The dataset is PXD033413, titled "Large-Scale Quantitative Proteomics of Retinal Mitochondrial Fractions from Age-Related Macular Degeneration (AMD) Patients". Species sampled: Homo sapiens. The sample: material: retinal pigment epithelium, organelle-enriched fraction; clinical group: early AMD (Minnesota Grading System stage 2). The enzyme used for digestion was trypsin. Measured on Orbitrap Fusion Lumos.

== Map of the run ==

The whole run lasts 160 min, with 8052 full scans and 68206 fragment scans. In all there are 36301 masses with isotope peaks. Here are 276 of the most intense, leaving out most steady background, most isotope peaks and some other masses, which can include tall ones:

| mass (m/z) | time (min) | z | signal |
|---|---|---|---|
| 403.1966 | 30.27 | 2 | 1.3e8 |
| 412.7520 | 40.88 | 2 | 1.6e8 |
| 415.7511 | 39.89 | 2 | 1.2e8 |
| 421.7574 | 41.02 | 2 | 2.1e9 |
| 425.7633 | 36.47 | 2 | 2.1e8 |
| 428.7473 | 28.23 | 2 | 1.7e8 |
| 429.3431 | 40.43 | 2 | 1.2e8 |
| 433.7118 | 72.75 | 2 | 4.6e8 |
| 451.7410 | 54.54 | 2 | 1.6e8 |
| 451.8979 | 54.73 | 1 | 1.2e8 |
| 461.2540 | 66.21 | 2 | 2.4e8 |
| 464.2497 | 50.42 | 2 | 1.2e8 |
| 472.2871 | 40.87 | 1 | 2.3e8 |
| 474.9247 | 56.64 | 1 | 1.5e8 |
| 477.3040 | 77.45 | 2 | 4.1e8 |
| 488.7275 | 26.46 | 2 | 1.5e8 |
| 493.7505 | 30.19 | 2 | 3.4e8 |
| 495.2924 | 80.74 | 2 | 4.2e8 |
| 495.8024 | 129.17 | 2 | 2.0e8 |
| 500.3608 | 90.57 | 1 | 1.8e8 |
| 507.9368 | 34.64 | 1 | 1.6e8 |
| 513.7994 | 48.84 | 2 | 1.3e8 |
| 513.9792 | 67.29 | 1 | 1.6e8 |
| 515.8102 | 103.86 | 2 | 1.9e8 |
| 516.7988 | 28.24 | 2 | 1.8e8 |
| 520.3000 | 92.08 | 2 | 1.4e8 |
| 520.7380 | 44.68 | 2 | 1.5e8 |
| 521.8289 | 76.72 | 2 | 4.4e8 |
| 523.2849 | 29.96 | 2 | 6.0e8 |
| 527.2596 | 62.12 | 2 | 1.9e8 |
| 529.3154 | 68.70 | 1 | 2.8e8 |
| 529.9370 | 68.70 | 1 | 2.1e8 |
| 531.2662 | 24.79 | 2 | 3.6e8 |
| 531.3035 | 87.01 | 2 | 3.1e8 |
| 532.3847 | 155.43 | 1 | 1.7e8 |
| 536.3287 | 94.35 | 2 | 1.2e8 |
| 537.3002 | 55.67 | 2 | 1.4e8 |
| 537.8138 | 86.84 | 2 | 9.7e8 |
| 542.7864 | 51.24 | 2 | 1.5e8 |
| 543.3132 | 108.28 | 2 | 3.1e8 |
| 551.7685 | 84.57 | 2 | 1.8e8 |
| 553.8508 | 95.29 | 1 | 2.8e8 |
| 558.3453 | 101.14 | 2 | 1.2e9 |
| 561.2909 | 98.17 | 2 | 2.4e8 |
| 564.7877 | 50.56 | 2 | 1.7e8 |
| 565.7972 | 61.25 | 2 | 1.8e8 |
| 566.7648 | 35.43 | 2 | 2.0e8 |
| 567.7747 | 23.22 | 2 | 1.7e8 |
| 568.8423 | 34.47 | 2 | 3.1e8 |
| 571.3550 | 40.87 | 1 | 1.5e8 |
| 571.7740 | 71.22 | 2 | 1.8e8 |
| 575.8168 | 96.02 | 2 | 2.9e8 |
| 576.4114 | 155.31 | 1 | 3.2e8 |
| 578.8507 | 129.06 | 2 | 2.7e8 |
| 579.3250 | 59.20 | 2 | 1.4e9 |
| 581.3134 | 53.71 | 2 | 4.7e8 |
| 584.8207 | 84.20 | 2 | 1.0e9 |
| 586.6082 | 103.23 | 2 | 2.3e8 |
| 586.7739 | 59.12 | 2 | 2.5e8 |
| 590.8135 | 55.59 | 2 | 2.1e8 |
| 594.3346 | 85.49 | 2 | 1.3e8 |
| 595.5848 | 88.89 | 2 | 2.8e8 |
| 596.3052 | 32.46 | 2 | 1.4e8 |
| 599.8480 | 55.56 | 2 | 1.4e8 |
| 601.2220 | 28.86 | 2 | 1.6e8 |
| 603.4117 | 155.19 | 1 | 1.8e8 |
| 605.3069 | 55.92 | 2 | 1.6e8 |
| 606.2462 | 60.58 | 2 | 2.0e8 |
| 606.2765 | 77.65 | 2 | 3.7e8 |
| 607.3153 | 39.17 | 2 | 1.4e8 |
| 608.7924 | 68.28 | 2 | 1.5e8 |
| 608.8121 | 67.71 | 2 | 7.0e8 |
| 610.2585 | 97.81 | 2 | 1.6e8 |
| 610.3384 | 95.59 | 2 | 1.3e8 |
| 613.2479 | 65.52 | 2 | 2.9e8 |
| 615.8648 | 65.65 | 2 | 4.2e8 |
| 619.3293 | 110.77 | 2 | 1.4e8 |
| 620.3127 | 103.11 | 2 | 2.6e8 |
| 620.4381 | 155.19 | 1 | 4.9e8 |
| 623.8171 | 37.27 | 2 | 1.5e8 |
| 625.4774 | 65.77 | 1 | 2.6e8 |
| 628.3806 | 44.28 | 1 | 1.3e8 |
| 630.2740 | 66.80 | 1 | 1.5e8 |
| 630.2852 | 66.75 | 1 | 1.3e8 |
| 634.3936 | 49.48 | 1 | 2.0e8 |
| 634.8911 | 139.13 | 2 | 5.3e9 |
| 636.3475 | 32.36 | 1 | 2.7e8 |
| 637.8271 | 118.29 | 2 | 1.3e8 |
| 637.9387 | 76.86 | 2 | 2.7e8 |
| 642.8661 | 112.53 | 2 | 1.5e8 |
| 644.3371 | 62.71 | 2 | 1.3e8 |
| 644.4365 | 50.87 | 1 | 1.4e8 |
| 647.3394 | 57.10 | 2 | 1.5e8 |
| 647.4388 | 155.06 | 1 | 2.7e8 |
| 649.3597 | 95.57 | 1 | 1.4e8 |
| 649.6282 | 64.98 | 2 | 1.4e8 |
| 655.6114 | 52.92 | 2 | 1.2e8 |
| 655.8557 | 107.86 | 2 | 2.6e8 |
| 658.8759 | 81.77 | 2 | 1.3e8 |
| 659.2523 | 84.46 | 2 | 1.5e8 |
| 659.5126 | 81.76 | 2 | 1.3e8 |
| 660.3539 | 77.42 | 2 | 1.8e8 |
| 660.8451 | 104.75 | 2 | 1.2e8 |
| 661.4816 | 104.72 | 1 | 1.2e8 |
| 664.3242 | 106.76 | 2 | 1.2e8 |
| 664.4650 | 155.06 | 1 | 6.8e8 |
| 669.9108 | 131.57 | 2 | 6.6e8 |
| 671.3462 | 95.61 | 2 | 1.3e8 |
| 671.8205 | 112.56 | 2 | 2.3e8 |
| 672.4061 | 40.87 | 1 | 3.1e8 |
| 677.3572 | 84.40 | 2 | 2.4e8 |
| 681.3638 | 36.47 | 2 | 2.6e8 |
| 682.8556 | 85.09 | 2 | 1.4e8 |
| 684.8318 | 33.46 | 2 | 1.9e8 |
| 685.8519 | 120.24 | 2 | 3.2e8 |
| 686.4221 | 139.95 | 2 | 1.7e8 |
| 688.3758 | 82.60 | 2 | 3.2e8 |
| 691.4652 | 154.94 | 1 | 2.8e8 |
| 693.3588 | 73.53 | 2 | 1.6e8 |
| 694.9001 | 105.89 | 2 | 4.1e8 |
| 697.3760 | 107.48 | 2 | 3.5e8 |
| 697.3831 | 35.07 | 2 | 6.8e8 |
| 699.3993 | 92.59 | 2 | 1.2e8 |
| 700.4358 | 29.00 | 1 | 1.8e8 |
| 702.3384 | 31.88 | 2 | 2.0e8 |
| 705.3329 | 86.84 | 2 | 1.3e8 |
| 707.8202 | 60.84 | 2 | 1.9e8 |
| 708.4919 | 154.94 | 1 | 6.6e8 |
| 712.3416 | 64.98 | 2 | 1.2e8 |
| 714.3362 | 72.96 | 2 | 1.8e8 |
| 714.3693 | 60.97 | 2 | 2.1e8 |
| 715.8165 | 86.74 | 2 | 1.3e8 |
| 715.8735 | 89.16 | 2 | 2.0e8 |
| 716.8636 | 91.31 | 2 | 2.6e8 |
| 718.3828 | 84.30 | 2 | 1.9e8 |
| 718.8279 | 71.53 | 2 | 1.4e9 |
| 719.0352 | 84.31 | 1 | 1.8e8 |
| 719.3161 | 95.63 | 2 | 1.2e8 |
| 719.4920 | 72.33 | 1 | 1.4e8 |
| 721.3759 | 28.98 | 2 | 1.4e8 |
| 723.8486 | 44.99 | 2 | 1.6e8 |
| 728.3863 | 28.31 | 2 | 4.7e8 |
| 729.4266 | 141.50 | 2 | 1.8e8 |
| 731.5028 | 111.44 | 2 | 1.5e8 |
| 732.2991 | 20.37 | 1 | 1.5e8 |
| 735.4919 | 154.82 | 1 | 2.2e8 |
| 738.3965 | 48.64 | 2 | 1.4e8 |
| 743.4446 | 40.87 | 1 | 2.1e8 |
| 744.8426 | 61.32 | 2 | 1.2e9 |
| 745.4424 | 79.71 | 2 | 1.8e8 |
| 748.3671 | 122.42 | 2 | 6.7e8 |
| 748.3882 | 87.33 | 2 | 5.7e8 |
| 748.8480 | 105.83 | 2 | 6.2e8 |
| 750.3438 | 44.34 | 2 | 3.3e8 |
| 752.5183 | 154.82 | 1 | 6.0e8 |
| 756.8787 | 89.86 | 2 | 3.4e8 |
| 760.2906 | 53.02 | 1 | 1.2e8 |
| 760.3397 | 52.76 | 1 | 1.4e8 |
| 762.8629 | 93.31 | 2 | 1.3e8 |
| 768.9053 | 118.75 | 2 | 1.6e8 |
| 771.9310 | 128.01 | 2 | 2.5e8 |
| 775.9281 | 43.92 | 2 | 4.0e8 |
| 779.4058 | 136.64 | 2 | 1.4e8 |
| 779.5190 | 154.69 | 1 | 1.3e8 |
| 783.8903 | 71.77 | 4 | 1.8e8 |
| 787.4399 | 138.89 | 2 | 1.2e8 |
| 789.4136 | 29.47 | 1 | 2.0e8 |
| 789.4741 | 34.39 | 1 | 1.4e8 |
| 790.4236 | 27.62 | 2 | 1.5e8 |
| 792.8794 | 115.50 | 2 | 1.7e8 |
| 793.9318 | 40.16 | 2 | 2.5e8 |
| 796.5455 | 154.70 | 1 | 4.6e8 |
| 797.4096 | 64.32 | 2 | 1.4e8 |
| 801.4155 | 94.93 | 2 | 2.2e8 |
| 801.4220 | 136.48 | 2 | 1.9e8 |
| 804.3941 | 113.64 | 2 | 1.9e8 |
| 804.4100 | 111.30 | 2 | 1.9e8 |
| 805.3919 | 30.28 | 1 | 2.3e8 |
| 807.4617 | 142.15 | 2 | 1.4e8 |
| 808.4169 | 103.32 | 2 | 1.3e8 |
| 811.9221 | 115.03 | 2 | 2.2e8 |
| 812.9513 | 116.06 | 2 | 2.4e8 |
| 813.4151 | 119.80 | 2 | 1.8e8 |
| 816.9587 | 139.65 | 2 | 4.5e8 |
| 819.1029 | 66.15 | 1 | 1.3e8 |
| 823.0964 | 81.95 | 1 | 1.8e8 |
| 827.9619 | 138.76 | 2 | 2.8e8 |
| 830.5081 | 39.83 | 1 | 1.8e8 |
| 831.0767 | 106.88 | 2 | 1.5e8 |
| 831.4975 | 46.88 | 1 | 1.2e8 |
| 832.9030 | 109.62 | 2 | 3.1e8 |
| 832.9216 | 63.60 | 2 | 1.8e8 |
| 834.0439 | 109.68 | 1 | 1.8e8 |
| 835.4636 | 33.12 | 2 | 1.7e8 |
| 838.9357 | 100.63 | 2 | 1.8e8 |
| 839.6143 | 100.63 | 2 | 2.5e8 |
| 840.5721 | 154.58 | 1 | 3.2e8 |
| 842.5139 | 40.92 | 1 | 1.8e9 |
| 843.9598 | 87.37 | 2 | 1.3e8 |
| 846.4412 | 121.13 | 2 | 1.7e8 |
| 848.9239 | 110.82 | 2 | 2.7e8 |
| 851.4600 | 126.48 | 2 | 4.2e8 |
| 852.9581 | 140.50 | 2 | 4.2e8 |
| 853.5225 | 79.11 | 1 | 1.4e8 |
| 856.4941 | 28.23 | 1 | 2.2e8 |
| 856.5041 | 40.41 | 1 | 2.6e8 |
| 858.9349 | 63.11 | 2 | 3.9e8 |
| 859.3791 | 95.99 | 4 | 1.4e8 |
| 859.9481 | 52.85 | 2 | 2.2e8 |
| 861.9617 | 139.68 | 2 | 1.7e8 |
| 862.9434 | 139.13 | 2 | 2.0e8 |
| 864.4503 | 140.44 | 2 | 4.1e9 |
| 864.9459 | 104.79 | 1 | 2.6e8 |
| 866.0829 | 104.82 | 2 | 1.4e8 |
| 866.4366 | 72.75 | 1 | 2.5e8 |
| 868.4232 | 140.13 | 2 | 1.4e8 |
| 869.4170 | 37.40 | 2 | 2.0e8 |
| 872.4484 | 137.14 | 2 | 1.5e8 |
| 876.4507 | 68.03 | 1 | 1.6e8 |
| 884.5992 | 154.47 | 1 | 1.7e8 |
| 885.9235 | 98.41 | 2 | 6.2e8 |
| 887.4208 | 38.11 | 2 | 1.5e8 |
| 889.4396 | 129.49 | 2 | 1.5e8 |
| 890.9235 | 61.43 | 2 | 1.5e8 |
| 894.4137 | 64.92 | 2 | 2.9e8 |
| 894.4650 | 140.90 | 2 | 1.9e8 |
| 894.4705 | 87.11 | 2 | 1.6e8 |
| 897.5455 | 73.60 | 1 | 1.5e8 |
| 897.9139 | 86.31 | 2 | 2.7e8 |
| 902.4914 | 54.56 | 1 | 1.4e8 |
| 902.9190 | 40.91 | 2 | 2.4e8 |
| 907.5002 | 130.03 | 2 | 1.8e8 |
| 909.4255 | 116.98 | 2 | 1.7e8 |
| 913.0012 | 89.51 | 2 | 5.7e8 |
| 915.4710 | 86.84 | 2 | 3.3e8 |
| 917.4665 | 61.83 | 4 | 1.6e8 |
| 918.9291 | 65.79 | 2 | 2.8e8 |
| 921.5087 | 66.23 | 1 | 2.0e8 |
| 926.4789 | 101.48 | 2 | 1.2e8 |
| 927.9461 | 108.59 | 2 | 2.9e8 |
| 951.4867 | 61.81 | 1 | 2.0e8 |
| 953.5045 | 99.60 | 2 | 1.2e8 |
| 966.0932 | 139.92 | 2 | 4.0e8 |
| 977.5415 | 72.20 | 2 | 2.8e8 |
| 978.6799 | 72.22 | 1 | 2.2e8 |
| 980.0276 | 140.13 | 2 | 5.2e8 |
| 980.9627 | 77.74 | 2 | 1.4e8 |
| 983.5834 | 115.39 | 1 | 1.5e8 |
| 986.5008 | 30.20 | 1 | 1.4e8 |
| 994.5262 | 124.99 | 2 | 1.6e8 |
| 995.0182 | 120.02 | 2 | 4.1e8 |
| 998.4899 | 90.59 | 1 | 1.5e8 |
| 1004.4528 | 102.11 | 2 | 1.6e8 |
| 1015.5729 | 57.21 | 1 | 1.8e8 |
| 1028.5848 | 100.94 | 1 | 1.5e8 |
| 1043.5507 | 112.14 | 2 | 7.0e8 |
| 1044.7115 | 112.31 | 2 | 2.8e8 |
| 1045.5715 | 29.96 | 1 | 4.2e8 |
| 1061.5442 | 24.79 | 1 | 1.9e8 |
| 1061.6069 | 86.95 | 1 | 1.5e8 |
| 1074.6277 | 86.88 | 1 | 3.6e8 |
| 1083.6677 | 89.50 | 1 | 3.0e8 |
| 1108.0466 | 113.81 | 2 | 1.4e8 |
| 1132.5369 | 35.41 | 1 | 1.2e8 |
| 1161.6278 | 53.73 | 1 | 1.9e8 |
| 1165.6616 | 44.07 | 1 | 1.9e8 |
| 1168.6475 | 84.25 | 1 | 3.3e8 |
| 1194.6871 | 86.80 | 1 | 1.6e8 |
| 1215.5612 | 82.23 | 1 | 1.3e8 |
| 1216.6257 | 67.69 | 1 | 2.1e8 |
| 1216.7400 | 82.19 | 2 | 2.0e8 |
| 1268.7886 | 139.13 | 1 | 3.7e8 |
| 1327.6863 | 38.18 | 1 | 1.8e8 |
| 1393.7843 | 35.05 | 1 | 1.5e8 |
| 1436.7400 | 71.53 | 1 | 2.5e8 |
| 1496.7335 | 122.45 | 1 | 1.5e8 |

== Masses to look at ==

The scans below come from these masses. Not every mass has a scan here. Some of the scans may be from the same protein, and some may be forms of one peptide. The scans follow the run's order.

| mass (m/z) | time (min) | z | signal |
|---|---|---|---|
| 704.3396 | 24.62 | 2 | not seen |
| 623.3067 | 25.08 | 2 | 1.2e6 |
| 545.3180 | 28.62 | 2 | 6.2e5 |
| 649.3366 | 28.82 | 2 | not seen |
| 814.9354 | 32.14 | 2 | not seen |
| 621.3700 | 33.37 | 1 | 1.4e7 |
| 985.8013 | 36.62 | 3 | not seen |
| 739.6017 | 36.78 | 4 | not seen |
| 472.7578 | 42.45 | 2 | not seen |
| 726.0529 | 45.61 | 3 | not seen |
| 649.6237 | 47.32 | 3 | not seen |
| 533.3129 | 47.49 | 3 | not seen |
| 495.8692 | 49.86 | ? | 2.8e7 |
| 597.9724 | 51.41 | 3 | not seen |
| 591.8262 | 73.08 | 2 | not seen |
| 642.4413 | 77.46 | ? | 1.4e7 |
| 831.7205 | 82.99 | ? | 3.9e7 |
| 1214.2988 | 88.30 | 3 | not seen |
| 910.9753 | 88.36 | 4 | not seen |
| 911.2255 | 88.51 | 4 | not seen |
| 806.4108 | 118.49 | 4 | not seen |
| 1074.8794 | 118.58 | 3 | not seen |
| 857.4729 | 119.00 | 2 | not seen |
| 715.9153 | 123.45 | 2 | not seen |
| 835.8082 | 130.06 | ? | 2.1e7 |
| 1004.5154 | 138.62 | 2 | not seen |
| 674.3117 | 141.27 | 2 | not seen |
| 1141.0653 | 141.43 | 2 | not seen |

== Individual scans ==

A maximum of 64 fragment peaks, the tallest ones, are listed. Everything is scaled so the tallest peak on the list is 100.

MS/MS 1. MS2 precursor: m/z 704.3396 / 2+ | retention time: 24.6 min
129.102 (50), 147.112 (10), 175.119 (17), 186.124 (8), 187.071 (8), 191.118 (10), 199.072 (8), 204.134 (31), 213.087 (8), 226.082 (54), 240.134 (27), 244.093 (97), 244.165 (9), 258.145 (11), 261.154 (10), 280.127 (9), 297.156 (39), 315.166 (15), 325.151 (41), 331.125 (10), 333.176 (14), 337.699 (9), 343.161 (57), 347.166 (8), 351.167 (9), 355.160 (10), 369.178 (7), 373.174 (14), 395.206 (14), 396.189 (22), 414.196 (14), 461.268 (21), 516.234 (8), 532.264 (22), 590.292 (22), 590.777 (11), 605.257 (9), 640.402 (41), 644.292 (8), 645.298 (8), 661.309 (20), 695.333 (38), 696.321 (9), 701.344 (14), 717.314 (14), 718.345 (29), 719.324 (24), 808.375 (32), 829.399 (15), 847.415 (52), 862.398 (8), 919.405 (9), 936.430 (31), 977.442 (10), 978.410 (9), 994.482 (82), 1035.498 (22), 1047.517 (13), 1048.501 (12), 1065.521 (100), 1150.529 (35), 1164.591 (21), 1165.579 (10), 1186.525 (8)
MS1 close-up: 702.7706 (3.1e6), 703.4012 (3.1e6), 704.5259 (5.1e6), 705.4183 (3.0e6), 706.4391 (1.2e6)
Peaks accounted for: 147.112 = y1 +K, 204.134 = y2 +G, 333.176 = y3 +E, 461.268 = y4 +K, 847.415 = y7 +EQE, 994.482 = y8 +F, 1065.521 = y9 +A, 1164.591 = y10 +V, 244.093 = b2 +EN, 343.161 = b3 +V, 414.196 = b4 +A, 129.102 = y1-H2O, 186.124 = y2-H2O, 701.344 = y6-NH3, 829.399 = y7-H2O, 1047.517 = y9-H2O, 1048.501 = y9-NH3, 226.082 = b2-H2O, 325.151 = b3-H2O, 396.189 = b4-H2O, 1186.525 = b10-H2O, 315.166 = a3, 695.333 = prec-H2O²⁺, 187.071 = internal EG, 240.134 = internal EK-H2O, 258.145 = internal EK
Best match: ENVAFEQEKEGK (confident)

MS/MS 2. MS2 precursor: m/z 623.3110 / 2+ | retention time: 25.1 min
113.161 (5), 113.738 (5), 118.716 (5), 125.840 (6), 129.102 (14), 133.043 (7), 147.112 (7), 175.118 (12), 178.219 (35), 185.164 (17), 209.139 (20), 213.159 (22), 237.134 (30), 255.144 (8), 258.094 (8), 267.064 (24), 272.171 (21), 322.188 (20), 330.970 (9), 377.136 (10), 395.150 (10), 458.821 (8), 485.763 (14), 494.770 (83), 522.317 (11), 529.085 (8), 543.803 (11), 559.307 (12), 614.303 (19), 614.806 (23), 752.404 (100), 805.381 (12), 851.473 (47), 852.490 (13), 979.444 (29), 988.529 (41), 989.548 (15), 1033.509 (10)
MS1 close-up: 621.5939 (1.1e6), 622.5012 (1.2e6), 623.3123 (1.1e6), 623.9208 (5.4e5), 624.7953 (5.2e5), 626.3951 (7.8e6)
Peaks accounted for: 175.118 = y1 +R, 272.171 = y2 +P, 522.317 = y4 +HI, 752.404 = y6 +TE, 851.473 = y7 +V, 988.529 = y8 +H, 494.770 = y8²⁺, 258.094 = b2 +C(+57.02)P, 395.150 = b3 +H, 255.144 = y2-NH3, 485.763 = y8-H2O²⁺, 377.136 = b3-H2O, 133.043 = a1, 614.303 = prec-H2O²⁺, 614.806 = prec-NH3²⁺, 209.139 = internal HV-CO, 237.134 = internal HV
Best match: C(+57.02)PHVTEHIPR (confident)

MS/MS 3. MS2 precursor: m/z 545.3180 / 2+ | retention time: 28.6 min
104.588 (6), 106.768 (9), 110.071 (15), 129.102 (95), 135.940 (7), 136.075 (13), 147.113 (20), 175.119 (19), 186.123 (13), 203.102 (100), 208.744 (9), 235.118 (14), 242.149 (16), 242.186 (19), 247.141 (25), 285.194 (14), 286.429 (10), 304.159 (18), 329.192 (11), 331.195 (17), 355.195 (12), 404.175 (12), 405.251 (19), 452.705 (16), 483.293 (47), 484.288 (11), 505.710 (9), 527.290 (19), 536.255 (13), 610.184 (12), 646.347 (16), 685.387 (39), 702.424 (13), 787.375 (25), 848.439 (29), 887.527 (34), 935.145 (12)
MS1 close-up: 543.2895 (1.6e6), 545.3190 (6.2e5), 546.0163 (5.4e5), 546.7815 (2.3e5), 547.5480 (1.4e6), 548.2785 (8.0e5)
Peaks accounted for: 203.102 = y2 +PS, 331.195 = y3 +K, 685.387 = y7, 848.439 = y8 +Y, 242.186 = b2 +KL, 405.251 = b3 +Y, 702.424 = b6 +PTV, 887.527 = b8 +GK, 484.288 = b4-H2O, 285.194 = internal VGK, 355.195 = internal PTVG, 483.293 = internal PTVGK, 136.075 = imm(Y)
Best match: KLYPTVGKPS (confident)

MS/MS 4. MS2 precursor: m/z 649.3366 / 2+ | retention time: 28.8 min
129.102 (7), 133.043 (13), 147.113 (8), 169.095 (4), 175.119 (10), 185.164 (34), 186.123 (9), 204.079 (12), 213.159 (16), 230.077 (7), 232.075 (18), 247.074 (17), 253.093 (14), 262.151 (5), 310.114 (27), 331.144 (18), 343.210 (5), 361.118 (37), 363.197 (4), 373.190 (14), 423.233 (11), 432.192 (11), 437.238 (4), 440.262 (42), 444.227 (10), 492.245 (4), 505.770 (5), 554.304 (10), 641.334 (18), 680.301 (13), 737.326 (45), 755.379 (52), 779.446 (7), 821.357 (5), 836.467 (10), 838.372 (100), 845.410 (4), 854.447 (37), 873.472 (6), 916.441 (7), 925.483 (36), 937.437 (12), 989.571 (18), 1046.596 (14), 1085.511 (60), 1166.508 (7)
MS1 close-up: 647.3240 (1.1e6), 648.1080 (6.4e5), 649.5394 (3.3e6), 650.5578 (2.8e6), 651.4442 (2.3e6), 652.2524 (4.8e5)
Peaks accounted for: 175.119 = y1 +R, 343.210 = y3 +PA, 440.262 = y4 +P, 554.304 = y5 +N, 641.334 = y6 +S, 755.379 = y7 +N, 854.447 = y8 +V, 925.483 = y9 +A, 1085.511 = y10 +C(+57.02), 213.159 = b2 +LV, 373.190 = b3 +C(+57.02), 444.227 = b4 +A, 423.233 = y4-NH3, 185.164 = a2, 169.095 = internal PA, 204.079 = internal C(+57.02)A-CO, 232.075 = internal C(+57.02)A, 331.144 = internal VC(+57.02)A, 133.043 = imm(C(cam))
Best match: LVC(+57.02)AVNSNPPAR (confident)
Probable second peptide in the scan: MDNVTGGMETSR (2+, m/z 649.28): 247.074 = b2, 262.151 = y2, 361.118 = b3, 363.197 = y3, 680.301 = y6, 737.326 = y7, 838.372 = y8, 937.437 = y9, 1166.508 = y11

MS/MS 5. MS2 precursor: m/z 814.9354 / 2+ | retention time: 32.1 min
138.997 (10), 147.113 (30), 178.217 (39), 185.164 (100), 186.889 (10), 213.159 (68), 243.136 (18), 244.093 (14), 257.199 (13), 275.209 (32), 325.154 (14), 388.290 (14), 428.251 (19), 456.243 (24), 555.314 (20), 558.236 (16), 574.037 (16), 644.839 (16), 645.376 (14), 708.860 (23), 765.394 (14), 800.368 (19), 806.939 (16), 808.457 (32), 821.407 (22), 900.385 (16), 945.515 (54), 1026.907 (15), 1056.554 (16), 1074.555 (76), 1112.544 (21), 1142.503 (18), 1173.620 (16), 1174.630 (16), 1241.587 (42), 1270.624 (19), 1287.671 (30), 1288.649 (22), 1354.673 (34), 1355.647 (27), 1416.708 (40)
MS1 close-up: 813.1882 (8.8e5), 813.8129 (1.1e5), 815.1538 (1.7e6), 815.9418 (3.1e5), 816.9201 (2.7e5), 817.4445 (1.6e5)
Peaks accounted for: 147.113 = y1 +K, 275.209 = y2 +K, 388.290 = y3 +L, 808.457 = y6 +YQE, 945.515 = y7 +H, 1074.555 = y8 +E, 1173.620 = y9 +V, 1287.671 = y10 +N, 1416.708 = y11 +E, 708.860 = y11²⁺, 765.394 = y12²⁺ +L, 213.159 = b2 +VL, 456.243 = b4 +EN, 555.314 = b5 +V, 821.407 = b7 +EH, 1112.544 = b9 +YQ, 1241.587 = b10 +E, 1354.673 = b11 +L, 257.199 = y2-H2O, 1056.554 = y8-H2O, 1270.624 = y10-NH3, 185.164 = a2, 428.251 = a4, 243.136 = internal LE, 244.093 = internal EN, 1174.630 = y9 isotope
Best match: VLENVEHYQELKK (confident)

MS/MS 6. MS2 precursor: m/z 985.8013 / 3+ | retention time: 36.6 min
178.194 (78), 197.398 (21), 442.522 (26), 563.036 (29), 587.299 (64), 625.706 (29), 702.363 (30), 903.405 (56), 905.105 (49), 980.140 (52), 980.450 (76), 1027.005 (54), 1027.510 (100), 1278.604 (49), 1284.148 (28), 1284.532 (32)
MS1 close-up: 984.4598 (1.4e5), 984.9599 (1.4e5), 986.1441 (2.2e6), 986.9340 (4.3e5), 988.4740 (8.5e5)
Peaks accounted for: 587.299 = y10²⁺, 1027.005 = y19²⁺, 1278.604 = y23²⁺, 903.405 = b8, 980.140 = prec-NH3³⁺, 1027.510 = y19²⁺ isotope
Best match: AGDRPYQDAPVATNNPDREVQAETQGR (tentative)

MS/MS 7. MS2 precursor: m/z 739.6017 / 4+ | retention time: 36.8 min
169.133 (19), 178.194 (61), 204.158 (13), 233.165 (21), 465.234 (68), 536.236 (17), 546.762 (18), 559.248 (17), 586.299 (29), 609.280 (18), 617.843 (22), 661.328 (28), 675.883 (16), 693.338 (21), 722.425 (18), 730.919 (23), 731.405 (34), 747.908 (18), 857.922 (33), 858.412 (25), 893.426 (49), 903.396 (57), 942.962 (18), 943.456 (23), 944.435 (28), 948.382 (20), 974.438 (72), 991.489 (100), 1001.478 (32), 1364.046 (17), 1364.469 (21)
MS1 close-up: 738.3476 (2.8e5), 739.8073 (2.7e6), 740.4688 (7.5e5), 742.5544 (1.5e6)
Peaks accounted for: 661.328 = y6, 693.338 = y12²⁺, 857.922 = y15²⁺ +TNN, 893.426 = y16²⁺ +A, 942.962 = y17²⁺ +V, 991.489 = y18²⁺ +P, 903.396 = b8, 974.438 = b9 +A, 943.456 = y17²⁺ isotope
Best match: AGDRPYQDAPVATNNPDREVQAETQGR (fairly confident)

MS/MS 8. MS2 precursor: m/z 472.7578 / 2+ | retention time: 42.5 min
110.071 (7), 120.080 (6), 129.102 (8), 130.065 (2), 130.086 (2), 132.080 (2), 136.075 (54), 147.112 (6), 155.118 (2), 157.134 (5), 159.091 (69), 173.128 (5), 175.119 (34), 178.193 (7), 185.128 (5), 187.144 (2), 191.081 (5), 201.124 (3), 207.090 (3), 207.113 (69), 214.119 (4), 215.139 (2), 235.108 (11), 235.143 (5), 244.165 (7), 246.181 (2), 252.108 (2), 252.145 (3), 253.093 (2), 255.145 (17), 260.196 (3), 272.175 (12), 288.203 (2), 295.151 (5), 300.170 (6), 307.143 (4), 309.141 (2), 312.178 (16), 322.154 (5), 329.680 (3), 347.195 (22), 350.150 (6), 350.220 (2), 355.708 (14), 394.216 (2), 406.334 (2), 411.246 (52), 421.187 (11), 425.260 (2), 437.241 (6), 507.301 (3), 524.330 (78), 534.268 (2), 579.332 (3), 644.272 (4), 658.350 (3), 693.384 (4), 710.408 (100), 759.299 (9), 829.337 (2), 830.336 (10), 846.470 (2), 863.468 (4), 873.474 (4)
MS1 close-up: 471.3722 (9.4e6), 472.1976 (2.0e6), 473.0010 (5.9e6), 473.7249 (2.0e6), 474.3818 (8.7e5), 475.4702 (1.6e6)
Peaks accounted for: 175.119 = y1 +R, 312.178 = y2 +H, 411.246 = y3 +V, 524.330 = y4 +L, 710.408 = y5 +W, 355.708 = y5²⁺, 873.474 = y6 +Y, 437.241 = y6²⁺, 235.108 = b2 +AY, 421.187 = b3 +W, 534.268 = b4 +L, 295.151 = y2-NH3, 394.216 = y3-NH3, 507.301 = y4-NH3, 693.384 = y5-NH3, 347.195 = y5-NH3²⁺, 207.113 = a2, 272.175 = internal WL-CO, 300.170 = internal WL, 322.154 = internal YW-CO, 350.150 = internal YW, 350.220 = internal LVH, 110.071 = imm(H), 136.075 = imm(Y), 159.091 = imm(W)
Best match: AYWLVHR (confident)

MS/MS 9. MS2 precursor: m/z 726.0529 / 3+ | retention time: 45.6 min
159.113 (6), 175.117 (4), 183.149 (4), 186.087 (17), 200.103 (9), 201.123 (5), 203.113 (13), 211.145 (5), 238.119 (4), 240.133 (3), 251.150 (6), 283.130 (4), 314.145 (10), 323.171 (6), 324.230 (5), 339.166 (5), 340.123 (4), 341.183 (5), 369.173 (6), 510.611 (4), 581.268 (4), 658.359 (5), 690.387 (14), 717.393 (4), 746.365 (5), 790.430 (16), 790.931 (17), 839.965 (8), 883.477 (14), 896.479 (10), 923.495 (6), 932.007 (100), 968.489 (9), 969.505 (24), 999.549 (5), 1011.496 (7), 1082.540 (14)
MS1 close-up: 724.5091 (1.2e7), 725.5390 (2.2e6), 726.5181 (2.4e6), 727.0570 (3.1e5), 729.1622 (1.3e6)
Peaks accounted for: 175.117 = y1 +R, 790.430 = y7, 690.387 = y13²⁺, 839.965 = y16²⁺ +VEA, 883.477 = y17²⁺ +S, 932.007 = y18²⁺ +P, 186.087 = b3 +GGA, 314.145 = b4 +Q, 717.393 = y14-NH3²⁺, 923.495 = y18-NH3²⁺, 200.103 = internal AQ, 240.133 = internal APA, 369.173 = internal EAPA
Best match: GGAQPSVEAPAAPRPTATQLTR (fairly confident)

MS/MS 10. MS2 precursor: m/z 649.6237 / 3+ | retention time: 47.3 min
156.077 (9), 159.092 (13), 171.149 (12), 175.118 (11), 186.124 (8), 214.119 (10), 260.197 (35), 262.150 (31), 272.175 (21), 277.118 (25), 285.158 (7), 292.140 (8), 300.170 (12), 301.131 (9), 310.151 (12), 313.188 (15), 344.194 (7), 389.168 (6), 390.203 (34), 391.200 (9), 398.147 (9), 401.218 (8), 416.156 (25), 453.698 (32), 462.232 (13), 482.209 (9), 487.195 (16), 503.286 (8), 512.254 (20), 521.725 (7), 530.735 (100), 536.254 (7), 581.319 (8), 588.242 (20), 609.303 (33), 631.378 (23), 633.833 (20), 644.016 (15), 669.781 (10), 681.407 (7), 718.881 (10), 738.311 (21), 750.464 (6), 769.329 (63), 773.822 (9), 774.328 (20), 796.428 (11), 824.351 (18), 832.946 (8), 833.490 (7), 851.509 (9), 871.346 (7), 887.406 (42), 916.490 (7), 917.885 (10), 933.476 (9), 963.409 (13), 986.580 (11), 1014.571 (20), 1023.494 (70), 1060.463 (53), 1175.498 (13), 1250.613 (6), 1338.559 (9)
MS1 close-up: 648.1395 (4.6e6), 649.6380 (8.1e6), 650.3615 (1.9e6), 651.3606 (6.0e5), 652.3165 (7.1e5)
Peaks accounted for: 175.118 = y1 +R, 262.150 = y2 +S, 391.200 = y3 +E, 462.232 = y4 +A, 769.329 = y6 +C(+57.02)F, 453.698 = y7²⁺ +H, 963.409 = y8 +G, 482.209 = y8²⁺, 1060.463 = y9 +P, 530.735 = y9²⁺, 1175.498 = y10 +D, 588.242 = y10²⁺, 738.311 = y12²⁺ +HY, 773.822 = y13²⁺ +A, 824.351 = y14²⁺ +T, 300.170 = b2 +IW, 401.218 = b3 +T, 609.303 = b5 +AH, 887.406 = b7 +YD, 1338.559 = b11, 669.781 = b11²⁺, 521.725 = y9-H2O²⁺, 272.175 = a2, 581.319 = a5, 292.140 = internal PGH, 301.131 = internal HY, 310.151 = internal TAH, 416.156 = internal HYD, 487.195 = internal AHYD, 159.092 = imm(W)
Best match: IWTAHYDPGHC(+57.02)FAESR (confident)

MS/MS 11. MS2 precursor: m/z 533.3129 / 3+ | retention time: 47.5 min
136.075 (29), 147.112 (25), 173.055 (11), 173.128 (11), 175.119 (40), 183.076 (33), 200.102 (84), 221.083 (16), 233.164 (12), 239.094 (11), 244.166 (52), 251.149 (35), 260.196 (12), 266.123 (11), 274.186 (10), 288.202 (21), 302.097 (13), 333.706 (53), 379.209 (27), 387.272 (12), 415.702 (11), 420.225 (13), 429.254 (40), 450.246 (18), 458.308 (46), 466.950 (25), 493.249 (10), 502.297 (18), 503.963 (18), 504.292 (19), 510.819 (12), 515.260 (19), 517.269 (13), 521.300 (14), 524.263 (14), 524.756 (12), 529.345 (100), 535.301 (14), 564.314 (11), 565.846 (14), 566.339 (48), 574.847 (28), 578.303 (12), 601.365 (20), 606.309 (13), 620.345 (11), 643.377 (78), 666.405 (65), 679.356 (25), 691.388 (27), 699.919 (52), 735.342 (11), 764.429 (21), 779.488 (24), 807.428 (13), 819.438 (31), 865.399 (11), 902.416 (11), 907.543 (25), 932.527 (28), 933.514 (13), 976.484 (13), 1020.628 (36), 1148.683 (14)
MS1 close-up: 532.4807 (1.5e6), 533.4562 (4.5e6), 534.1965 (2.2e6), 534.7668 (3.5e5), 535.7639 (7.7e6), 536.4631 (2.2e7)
Peaks accounted for: 175.119 = y1 +R, 288.202 = y2 +L, 387.272 = y3 +V, 458.308 = y4 +A, 529.345 = y5 +A, 666.405 = y6 +H, 333.706 = y6²⁺, 779.488 = y7 +L, 907.543 = y8 +Q, 1020.628 = y9 +L, 510.819 = y9²⁺, 1148.683 = y10 +Q, 574.847 = y10²⁺, 643.377 = y11²⁺ +H, 429.254 = y11³⁺, 699.919 = y12²⁺ +L, 466.950 = y12³⁺, 200.102 = b2 +AQ, 450.246 = b4 +LH, 578.303 = b5 +Q, 691.388 = b6 +L, 819.438 = b7 +Q, 932.527 = b8 +L, 535.301 = b9²⁺ +H, 566.339 = y10-NH3²⁺, 183.076 = b2-NH3, 251.149 = internal LH, 266.123 = internal HQ, 379.209 = internal QLH
Best match: AQLHQLQLHAAVLR (confident)

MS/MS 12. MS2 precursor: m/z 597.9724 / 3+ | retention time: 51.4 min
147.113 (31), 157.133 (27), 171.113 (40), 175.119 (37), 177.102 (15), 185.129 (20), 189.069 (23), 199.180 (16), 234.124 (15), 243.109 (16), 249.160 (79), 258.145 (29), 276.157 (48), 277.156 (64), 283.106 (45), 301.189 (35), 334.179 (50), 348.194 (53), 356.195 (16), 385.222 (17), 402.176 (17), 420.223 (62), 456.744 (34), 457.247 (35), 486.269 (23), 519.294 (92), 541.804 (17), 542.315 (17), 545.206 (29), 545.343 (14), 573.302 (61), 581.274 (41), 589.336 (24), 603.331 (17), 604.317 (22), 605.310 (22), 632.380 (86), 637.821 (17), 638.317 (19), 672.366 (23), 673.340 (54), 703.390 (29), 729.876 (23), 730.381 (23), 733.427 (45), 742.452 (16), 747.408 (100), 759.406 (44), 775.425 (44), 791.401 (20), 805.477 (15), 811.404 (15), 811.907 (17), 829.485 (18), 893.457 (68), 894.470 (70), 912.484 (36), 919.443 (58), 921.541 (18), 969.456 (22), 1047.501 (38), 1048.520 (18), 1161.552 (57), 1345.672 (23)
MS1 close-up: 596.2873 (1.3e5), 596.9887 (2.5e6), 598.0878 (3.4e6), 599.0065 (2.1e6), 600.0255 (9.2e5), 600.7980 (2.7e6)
Peaks accounted for: 147.113 = y1 +K, 385.222 = y3 +TH, 486.269 = y4 +T, 573.302 = y5 +S, 672.366 = y6 +V, 759.406 = y7 +S, 919.443 = y8 +C(+57.02), 1047.501 = y9 +Q, 1161.552 = y10 +N, 581.274 = y10²⁺, 637.821 = y11²⁺ +L, 1345.672 = y12 +A, 673.340 = y12²⁺, 729.876 = y13²⁺ +L, 811.404 = y14²⁺ +Y, 171.113 = b2 +AV, 334.179 = b3 +Y, 348.194 = internal YLA, 356.195 = internal LNQ, 638.317 = y11²⁺ isotope, 730.381 = y13²⁺ isotope, 811.907 = y14²⁺ isotope
Best match: AVYLALNQC(+57.02)SVSTTHK (confident)
Probable second peptide in the scan: EGNFDIVSGTR (2+, m/z 597.79): 175.119 = y1, 420.223 = y4, 519.294 = y5, 632.380 = y6, 747.408 = y7, 894.470 = y8

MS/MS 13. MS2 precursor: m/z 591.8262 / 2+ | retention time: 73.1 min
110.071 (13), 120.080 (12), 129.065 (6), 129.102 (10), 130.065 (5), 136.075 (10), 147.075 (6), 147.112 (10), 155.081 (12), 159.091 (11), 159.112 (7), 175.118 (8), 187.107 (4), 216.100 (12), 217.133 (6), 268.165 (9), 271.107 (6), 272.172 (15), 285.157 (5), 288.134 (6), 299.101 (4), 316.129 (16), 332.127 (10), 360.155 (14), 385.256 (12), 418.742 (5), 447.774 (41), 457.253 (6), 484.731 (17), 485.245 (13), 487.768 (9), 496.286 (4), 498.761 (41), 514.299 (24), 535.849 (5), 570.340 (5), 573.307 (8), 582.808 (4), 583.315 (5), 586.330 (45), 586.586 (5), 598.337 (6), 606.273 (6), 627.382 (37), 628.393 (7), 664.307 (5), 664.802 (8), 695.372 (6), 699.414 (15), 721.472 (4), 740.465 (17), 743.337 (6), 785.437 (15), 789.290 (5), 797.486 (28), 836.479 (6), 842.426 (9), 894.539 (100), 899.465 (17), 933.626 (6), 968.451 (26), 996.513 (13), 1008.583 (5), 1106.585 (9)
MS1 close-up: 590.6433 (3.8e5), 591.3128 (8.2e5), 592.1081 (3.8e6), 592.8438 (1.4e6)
Peaks accounted for: 175.118 = y1 +R, 272.172 = y2 +P, 385.256 = y3 +L, 514.299 = y4 +E, 627.382 = y5 +L, 740.465 = y6 +L, 797.486 = y7 +G, 894.539 = y8 +P, 447.774 = y8²⁺, 1008.583 = y9 +N, 496.286 = y4-H2O, 271.107 = b3-H2O, 147.075 = a2, 583.315 = prec-NH3²⁺, 268.165 = internal PGL
Best match: SSNPGLLELPR (confident)

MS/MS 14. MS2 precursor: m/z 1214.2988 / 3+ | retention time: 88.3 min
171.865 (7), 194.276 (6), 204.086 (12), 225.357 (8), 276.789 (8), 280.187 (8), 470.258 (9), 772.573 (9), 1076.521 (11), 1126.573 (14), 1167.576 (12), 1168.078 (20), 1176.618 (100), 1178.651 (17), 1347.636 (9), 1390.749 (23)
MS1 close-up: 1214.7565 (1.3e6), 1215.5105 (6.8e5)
Peaks accounted for: 1176.618 = y12, 1390.749 = y14 +TL, 1076.521 = b20²⁺, 470.258 = b5-H2O, 1167.576 = b22-H2O²⁺, 1168.078 = b22-NH3²⁺
Best match: SSVLTLTPKPQDHGTSLTC(+57.02)QVTLPGTGVTTTSTVR (tentative)

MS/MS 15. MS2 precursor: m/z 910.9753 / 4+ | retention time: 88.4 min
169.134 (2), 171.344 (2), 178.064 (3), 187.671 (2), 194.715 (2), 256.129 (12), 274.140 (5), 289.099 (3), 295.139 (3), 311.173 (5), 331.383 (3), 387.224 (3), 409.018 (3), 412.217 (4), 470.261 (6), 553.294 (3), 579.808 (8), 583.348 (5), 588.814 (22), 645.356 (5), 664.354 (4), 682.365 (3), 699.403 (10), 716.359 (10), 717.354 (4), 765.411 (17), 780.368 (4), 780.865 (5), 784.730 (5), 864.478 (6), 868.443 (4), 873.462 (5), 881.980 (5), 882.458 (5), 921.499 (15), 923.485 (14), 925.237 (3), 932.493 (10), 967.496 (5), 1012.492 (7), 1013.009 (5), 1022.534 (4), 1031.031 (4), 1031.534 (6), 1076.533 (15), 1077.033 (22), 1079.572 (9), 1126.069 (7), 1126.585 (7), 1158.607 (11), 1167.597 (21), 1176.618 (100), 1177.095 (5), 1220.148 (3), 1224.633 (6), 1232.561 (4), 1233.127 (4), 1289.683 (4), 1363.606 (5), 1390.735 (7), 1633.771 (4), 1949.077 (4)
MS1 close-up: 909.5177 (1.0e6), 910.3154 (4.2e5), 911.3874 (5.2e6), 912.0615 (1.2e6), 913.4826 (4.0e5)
Peaks accounted for: 664.354 = y6, 765.411 = y7 +T, 864.478 = y8 +V, 921.499 = y9 +G, 1022.534 = y10 +T, 1079.572 = y11 +G, 1176.618 = y12 +P, 588.814 = y12²⁺, 1289.683 = y13 +L, 645.356 = y13²⁺, 1390.735 = y14 +T, 274.140 = b3 +SSV, 387.224 = b4 +L, 881.980 = b17²⁺, 932.493 = b18²⁺ +T, 1012.492 = b19²⁺ +C(+57.02), 1076.533 = b20²⁺ +Q, 1126.069 = b21²⁺ +V, 784.730 = b22³⁺ +T, 1233.127 = b23²⁺ +L, 1158.607 = y12-H2O, 579.808 = y12-H2O²⁺, 1031.031 = y20-H2O²⁺, 1031.534 = y20-NH3²⁺, 256.129 = b3-H2O, 470.261 = b5-H2O, 583.348 = b6-H2O, 873.462 = b17-NH3²⁺, 923.485 = b18-H2O²⁺, 1167.597 = b22-H2O²⁺, 1224.633 = b23-NH3²⁺, 412.217 = internal PGTGV, 1077.033 = b20²⁺ isotope
Best match: SSVLTLTPKPQDHGTSLTC(+57.02)QVTLPGTGVTTTSTVR (fairly confident)

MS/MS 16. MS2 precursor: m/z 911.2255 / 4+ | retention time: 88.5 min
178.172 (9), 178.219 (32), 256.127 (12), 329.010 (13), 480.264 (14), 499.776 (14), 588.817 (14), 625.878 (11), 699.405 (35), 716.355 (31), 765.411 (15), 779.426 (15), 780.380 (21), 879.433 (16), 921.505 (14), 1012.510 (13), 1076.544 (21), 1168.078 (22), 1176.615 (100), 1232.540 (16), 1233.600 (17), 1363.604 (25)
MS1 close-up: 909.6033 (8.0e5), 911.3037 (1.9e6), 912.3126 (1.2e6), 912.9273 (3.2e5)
Peaks accounted for: 765.411 = y7, 921.505 = y9 +GV, 1176.615 = y12 +PGT, 588.817 = y12²⁺, 1012.510 = b19²⁺, 1076.544 = b20²⁺ +Q, 256.127 = b3-H2O, 1168.078 = b22-NH3²⁺
Best match: SSVLTLTPKPQDHGTSLTC(+57.02)QVTLPGTGVTTTSTVR at M+1 (tentative)

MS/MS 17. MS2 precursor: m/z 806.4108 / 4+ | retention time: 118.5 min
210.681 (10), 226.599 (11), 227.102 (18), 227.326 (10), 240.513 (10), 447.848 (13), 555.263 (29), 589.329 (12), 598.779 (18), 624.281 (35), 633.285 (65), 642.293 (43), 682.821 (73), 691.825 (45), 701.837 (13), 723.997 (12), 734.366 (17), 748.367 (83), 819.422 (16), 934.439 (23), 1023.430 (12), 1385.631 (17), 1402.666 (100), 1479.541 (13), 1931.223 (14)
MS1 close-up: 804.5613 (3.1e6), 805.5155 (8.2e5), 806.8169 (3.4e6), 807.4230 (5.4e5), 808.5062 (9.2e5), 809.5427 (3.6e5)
Peaks accounted for: 589.329 = y5, 819.422 = y7 +TE, 934.439 = y8 +D, 1402.666 = y12, 701.837 = y12²⁺, 555.263 = b12²⁺, 598.779 = b13²⁺ +S, 642.293 = b14²⁺ +S, 691.825 = b15²⁺ +V, 748.367 = b16²⁺ +L, 1385.631 = y12-NH3, 633.285 = b14-H2O²⁺, 682.821 = b15-H2O²⁺, 227.102 = internal PE
Best match: HYASHTGGAVGASSVLLVLPEELDTETINNK (fairly confident)

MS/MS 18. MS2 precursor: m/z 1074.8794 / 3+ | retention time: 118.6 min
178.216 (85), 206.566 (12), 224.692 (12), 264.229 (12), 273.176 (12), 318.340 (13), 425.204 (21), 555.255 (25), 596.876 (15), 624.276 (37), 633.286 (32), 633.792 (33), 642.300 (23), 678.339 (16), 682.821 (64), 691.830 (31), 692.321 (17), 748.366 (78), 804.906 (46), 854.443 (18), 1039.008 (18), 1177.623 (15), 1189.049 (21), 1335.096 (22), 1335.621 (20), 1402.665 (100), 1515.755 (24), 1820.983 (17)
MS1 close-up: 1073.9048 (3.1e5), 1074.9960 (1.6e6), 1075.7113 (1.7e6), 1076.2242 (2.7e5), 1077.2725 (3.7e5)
Same neutral mass as scan 17, at another charge and at about the same time. The peaks in common include scan 17's b12²⁺, b14²⁺, b15²⁺, b16²⁺ and y12.
Peaks accounted for: 1402.665 = y12, 1515.755 = y13 +L, 555.255 = b12²⁺, 642.300 = b14²⁺ +SS, 691.830 = b15²⁺ +V, 748.366 = b16²⁺ +L, 804.906 = b17²⁺ +L, 854.443 = b18²⁺ +V, 1820.983 = b19 +L, 633.286 = b14-H2O²⁺, 682.821 = b15-H2O²⁺, 633.792 = b14-H2O²⁺ isotope
Best match: HYASHTGGAVGASSVLLVLPEELDTETINNK (tentative)

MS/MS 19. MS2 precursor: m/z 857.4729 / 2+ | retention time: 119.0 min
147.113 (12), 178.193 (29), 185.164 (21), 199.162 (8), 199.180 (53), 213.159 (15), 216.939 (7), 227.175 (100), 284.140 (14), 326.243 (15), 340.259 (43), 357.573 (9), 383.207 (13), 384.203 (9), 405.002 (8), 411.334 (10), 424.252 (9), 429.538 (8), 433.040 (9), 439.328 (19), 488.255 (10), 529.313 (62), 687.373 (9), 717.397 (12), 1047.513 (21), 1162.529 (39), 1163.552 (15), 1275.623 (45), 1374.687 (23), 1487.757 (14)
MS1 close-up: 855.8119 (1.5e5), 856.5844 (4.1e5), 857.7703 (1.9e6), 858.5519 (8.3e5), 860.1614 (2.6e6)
Peaks accounted for: 147.113 = y1 +K, 529.313 = y4 +PWV, 717.397 = y6 +ST, 1047.513 = y9 +SEN, 1162.529 = y10 +D, 1275.623 = y11 +L, 1374.687 = y12 +V, 1487.757 = y13 +I, 227.175 = b2 +LI, 340.259 = b3 +I, 439.328 = b4 +V, 199.180 = a2, 411.334 = a4, 185.164 = internal IV-CO, 213.159 = internal IV, 284.140 = internal PW, 326.243 = internal IIV, 383.207 = internal PWV
Best match: LIIVLDSENSTPWVK (confident)

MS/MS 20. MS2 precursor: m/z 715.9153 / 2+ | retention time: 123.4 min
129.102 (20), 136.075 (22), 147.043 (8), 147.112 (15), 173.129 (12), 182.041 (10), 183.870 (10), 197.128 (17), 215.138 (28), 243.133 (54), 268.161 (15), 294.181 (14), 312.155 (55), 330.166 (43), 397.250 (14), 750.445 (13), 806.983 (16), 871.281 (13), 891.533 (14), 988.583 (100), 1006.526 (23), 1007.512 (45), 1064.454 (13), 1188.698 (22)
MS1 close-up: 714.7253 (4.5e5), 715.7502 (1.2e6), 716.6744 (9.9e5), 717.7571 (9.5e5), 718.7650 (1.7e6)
Peaks accounted for: 147.112 = y1 +K, 891.533 = y8, 988.583 = y9 +P, 1188.698 = y11 +SL, 243.133 = b2 +LE, 330.166 = b3 +S, 129.102 = y1-H2O, 312.155 = b3-H2O, 215.138 = a2, 197.128 = internal PV
Best match: LESLPVAVFSLQK (fairly confident)

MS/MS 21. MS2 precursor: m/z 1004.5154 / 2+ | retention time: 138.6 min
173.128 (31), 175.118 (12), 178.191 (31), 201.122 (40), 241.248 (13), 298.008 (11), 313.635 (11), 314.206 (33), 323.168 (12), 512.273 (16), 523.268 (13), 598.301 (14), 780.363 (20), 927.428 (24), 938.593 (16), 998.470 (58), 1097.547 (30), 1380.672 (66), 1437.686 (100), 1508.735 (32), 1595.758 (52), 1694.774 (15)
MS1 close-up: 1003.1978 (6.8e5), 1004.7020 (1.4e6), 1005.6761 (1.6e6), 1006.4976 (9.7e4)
Peaks accounted for: 175.118 = y1 +R, 523.268 = y4 +SNF, 780.363 = y6 +EQ, 927.428 = y7 +F, 998.470 = y8 +A, 1097.547 = y9 +V, 1380.672 = y11 +PW, 1437.686 = y12 +G, 1508.735 = y13 +A, 1595.758 = y14 +S, 201.122 = b2 +SI, 314.206 = b3 +I, 173.128 = a2
Best match: SIIVSAGPWVAFEQSNFR (confident)

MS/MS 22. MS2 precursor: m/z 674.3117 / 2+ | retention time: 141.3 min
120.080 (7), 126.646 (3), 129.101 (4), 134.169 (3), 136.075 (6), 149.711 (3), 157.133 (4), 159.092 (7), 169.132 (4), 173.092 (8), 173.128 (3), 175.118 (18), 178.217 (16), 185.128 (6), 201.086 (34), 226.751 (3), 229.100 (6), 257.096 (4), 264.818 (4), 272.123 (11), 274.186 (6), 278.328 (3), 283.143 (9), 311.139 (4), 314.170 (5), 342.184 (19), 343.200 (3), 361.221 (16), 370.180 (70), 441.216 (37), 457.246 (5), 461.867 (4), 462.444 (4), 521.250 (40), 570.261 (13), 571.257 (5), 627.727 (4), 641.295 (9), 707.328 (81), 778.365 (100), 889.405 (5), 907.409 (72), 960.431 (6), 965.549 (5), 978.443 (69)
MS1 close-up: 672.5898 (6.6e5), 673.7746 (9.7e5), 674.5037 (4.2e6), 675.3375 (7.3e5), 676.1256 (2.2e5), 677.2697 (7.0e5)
Peaks accounted for: 175.118 = y1 +R, 274.186 = y2 +V, 361.221 = y3 +S, 521.250 = y4 +C(+57.02), 707.328 = y5 +W, 778.365 = y6 +A, 907.409 = y7 +E, 978.443 = y8 +A, 257.096 = b2 +C(+39.99)L, 370.180 = b3 +I, 441.216 = b4 +A, 570.261 = b5 +E, 641.295 = b6 +A, 889.405 = y7-H2O, 960.431 = y8-H2O, 229.100 = a2, 342.184 = a3, 157.133 = internal IA-CO, 173.092 = internal AE-CO, 185.128 = internal IA, 201.086 = internal AE, 272.123 = internal AEA, 314.170 = internal IAE, 159.092 = imm(W)
Best match: C(+39.99)LIAEAWC(+57.02)SVR (leaning)

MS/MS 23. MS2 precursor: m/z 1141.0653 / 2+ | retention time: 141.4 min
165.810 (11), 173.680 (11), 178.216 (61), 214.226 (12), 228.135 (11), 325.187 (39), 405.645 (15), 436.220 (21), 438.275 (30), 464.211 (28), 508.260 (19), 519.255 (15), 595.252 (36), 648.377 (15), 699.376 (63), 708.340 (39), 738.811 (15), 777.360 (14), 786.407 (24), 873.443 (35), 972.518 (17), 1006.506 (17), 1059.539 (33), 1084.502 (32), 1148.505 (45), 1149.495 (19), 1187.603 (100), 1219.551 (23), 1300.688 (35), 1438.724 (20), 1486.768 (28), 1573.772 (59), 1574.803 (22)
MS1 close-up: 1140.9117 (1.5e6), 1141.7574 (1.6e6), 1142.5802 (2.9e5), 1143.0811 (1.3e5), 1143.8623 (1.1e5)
Peaks accounted for: 699.376 = y7, 786.407 = y8 +S, 873.443 = y9 +S, 972.518 = y10 +V, 1059.539 = y11 +S, 1187.603 = y13 +GA, 1300.688 = y14 +I, 1486.768 = y15 +W, 1573.772 = y16 +S, 1006.506 = y20²⁺, 464.211 = b5, 595.252 = b6 +M, 708.340 = b7 +I, 777.360 = b8-H2O, 436.220 = a5
Best match: (-17.03)-QGTPPMISWIGASVSSPGPTTAR (confident)

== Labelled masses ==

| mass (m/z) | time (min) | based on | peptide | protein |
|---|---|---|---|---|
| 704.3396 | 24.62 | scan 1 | ENVAFEQEKEGK | LACTB |
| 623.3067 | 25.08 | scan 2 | C(+57.02)PHVTEHIPR | LSS |
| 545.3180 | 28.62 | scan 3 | KLYPTVGKPS | MTFP1 |
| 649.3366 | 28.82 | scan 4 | LVC(+57.02)AVNSNPPAR | SIGLEC8 |
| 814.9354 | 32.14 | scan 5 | VLENVEHYQELKK | ALG2 |
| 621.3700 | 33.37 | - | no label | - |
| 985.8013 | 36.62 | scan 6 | AGDRPYQDAPVATNNPDREVQAETQGR (uncertain) | SIGLEC8, if the peptide is right |
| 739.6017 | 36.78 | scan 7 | AGDRPYQDAPVATNNPDREVQAETQGR | SIGLEC8 |
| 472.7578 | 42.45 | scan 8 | AYWLVHR | RGS9 |
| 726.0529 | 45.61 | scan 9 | GGAQPSVEAPAAPRPTATQLTR | SLC25A22 |
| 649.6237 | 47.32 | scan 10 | IWTAHYDPGHC(+57.02)FAESR | ALG2 |
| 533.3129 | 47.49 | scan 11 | AQLHQLQLHAAVLR | TCIRG1 |
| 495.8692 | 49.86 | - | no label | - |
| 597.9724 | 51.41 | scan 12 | AVYLALNQC(+57.02)SVSTTHK | TCIRG1 |
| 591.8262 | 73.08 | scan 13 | SSNPGLLELPR | SIGLEC8 |
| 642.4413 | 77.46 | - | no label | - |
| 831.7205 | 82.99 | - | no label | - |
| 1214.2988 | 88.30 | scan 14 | SSVLTLTPKPQDHGTSLTC(+57.02)QVTLPGTGVTTTSTVR (uncertain) | SIGLEC8, if the peptide is right |
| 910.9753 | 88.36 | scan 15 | SSVLTLTPKPQDHGTSLTC(+57.02)QVTLPGTGVTTTSTVR | SIGLEC8 |
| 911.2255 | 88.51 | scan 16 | SSVLTLTPKPQDHGTSLTC(+57.02)QVTLPGTGVTTTSTVR at M+1 (uncertain) | SIGLEC8, if the peptide is right |
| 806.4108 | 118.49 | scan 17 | HYASHTGGAVGASSVLLVLPEELDTETINNK | LACTB |
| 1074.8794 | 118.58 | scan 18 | HYASHTGGAVGASSVLLVLPEELDTETINNK (uncertain) | LACTB, if the peptide is right |
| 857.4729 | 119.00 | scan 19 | LIIVLDSENSTPWVK | TMEM168 |
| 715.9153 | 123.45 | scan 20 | LESLPVAVFSLQK | LRRC8D |
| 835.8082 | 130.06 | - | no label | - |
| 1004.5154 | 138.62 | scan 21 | SIIVSAGPWVAFEQSNFR | CRYBB1 |
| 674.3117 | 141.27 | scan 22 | C(+39.99)LIAEAWC(+57.02)SVR (uncertain) | TCIRG1, if the peptide is right |
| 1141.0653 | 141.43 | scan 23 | (-17.03)-QGTPPMISWIGASVSSPGPTTAR | SIGLEC8 |

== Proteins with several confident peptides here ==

- Scans 1 and 17: 2 peptides of Serine beta-lactamase-like protein LACTB, mitochondrial (LACTB, P83111). These scans cover residues 244-255 and 481-511 of its 547 residues. Scan 18 may belong here too.
- Scans 4, 7, 13, 15 and 23: 5 peptides of Sialic acid-binding Ig-like lectin 8 (SIGLEC8, Q9NYZ4). These scans cover residues 69-95, 183-240, 281-292 and 307-317 of its 499 residues. Scans 6, 14 and 16 may belong here too.
- Scans 5 and 10: 2 peptides of Alpha-1,3/1,6-mannosyltransferase ALG2 (ALG2, Q9H553). These scans cover residues 49-64 and 274-286 of its 416 residues.
- Scans 11 and 12: 2 peptides of V-type proton ATPase 116 kDa subunit a 3 (TCIRG1, Q13488). These scans cover residues 120-133 and 301-316 of its 830 residues. Scan 22 may belong here too.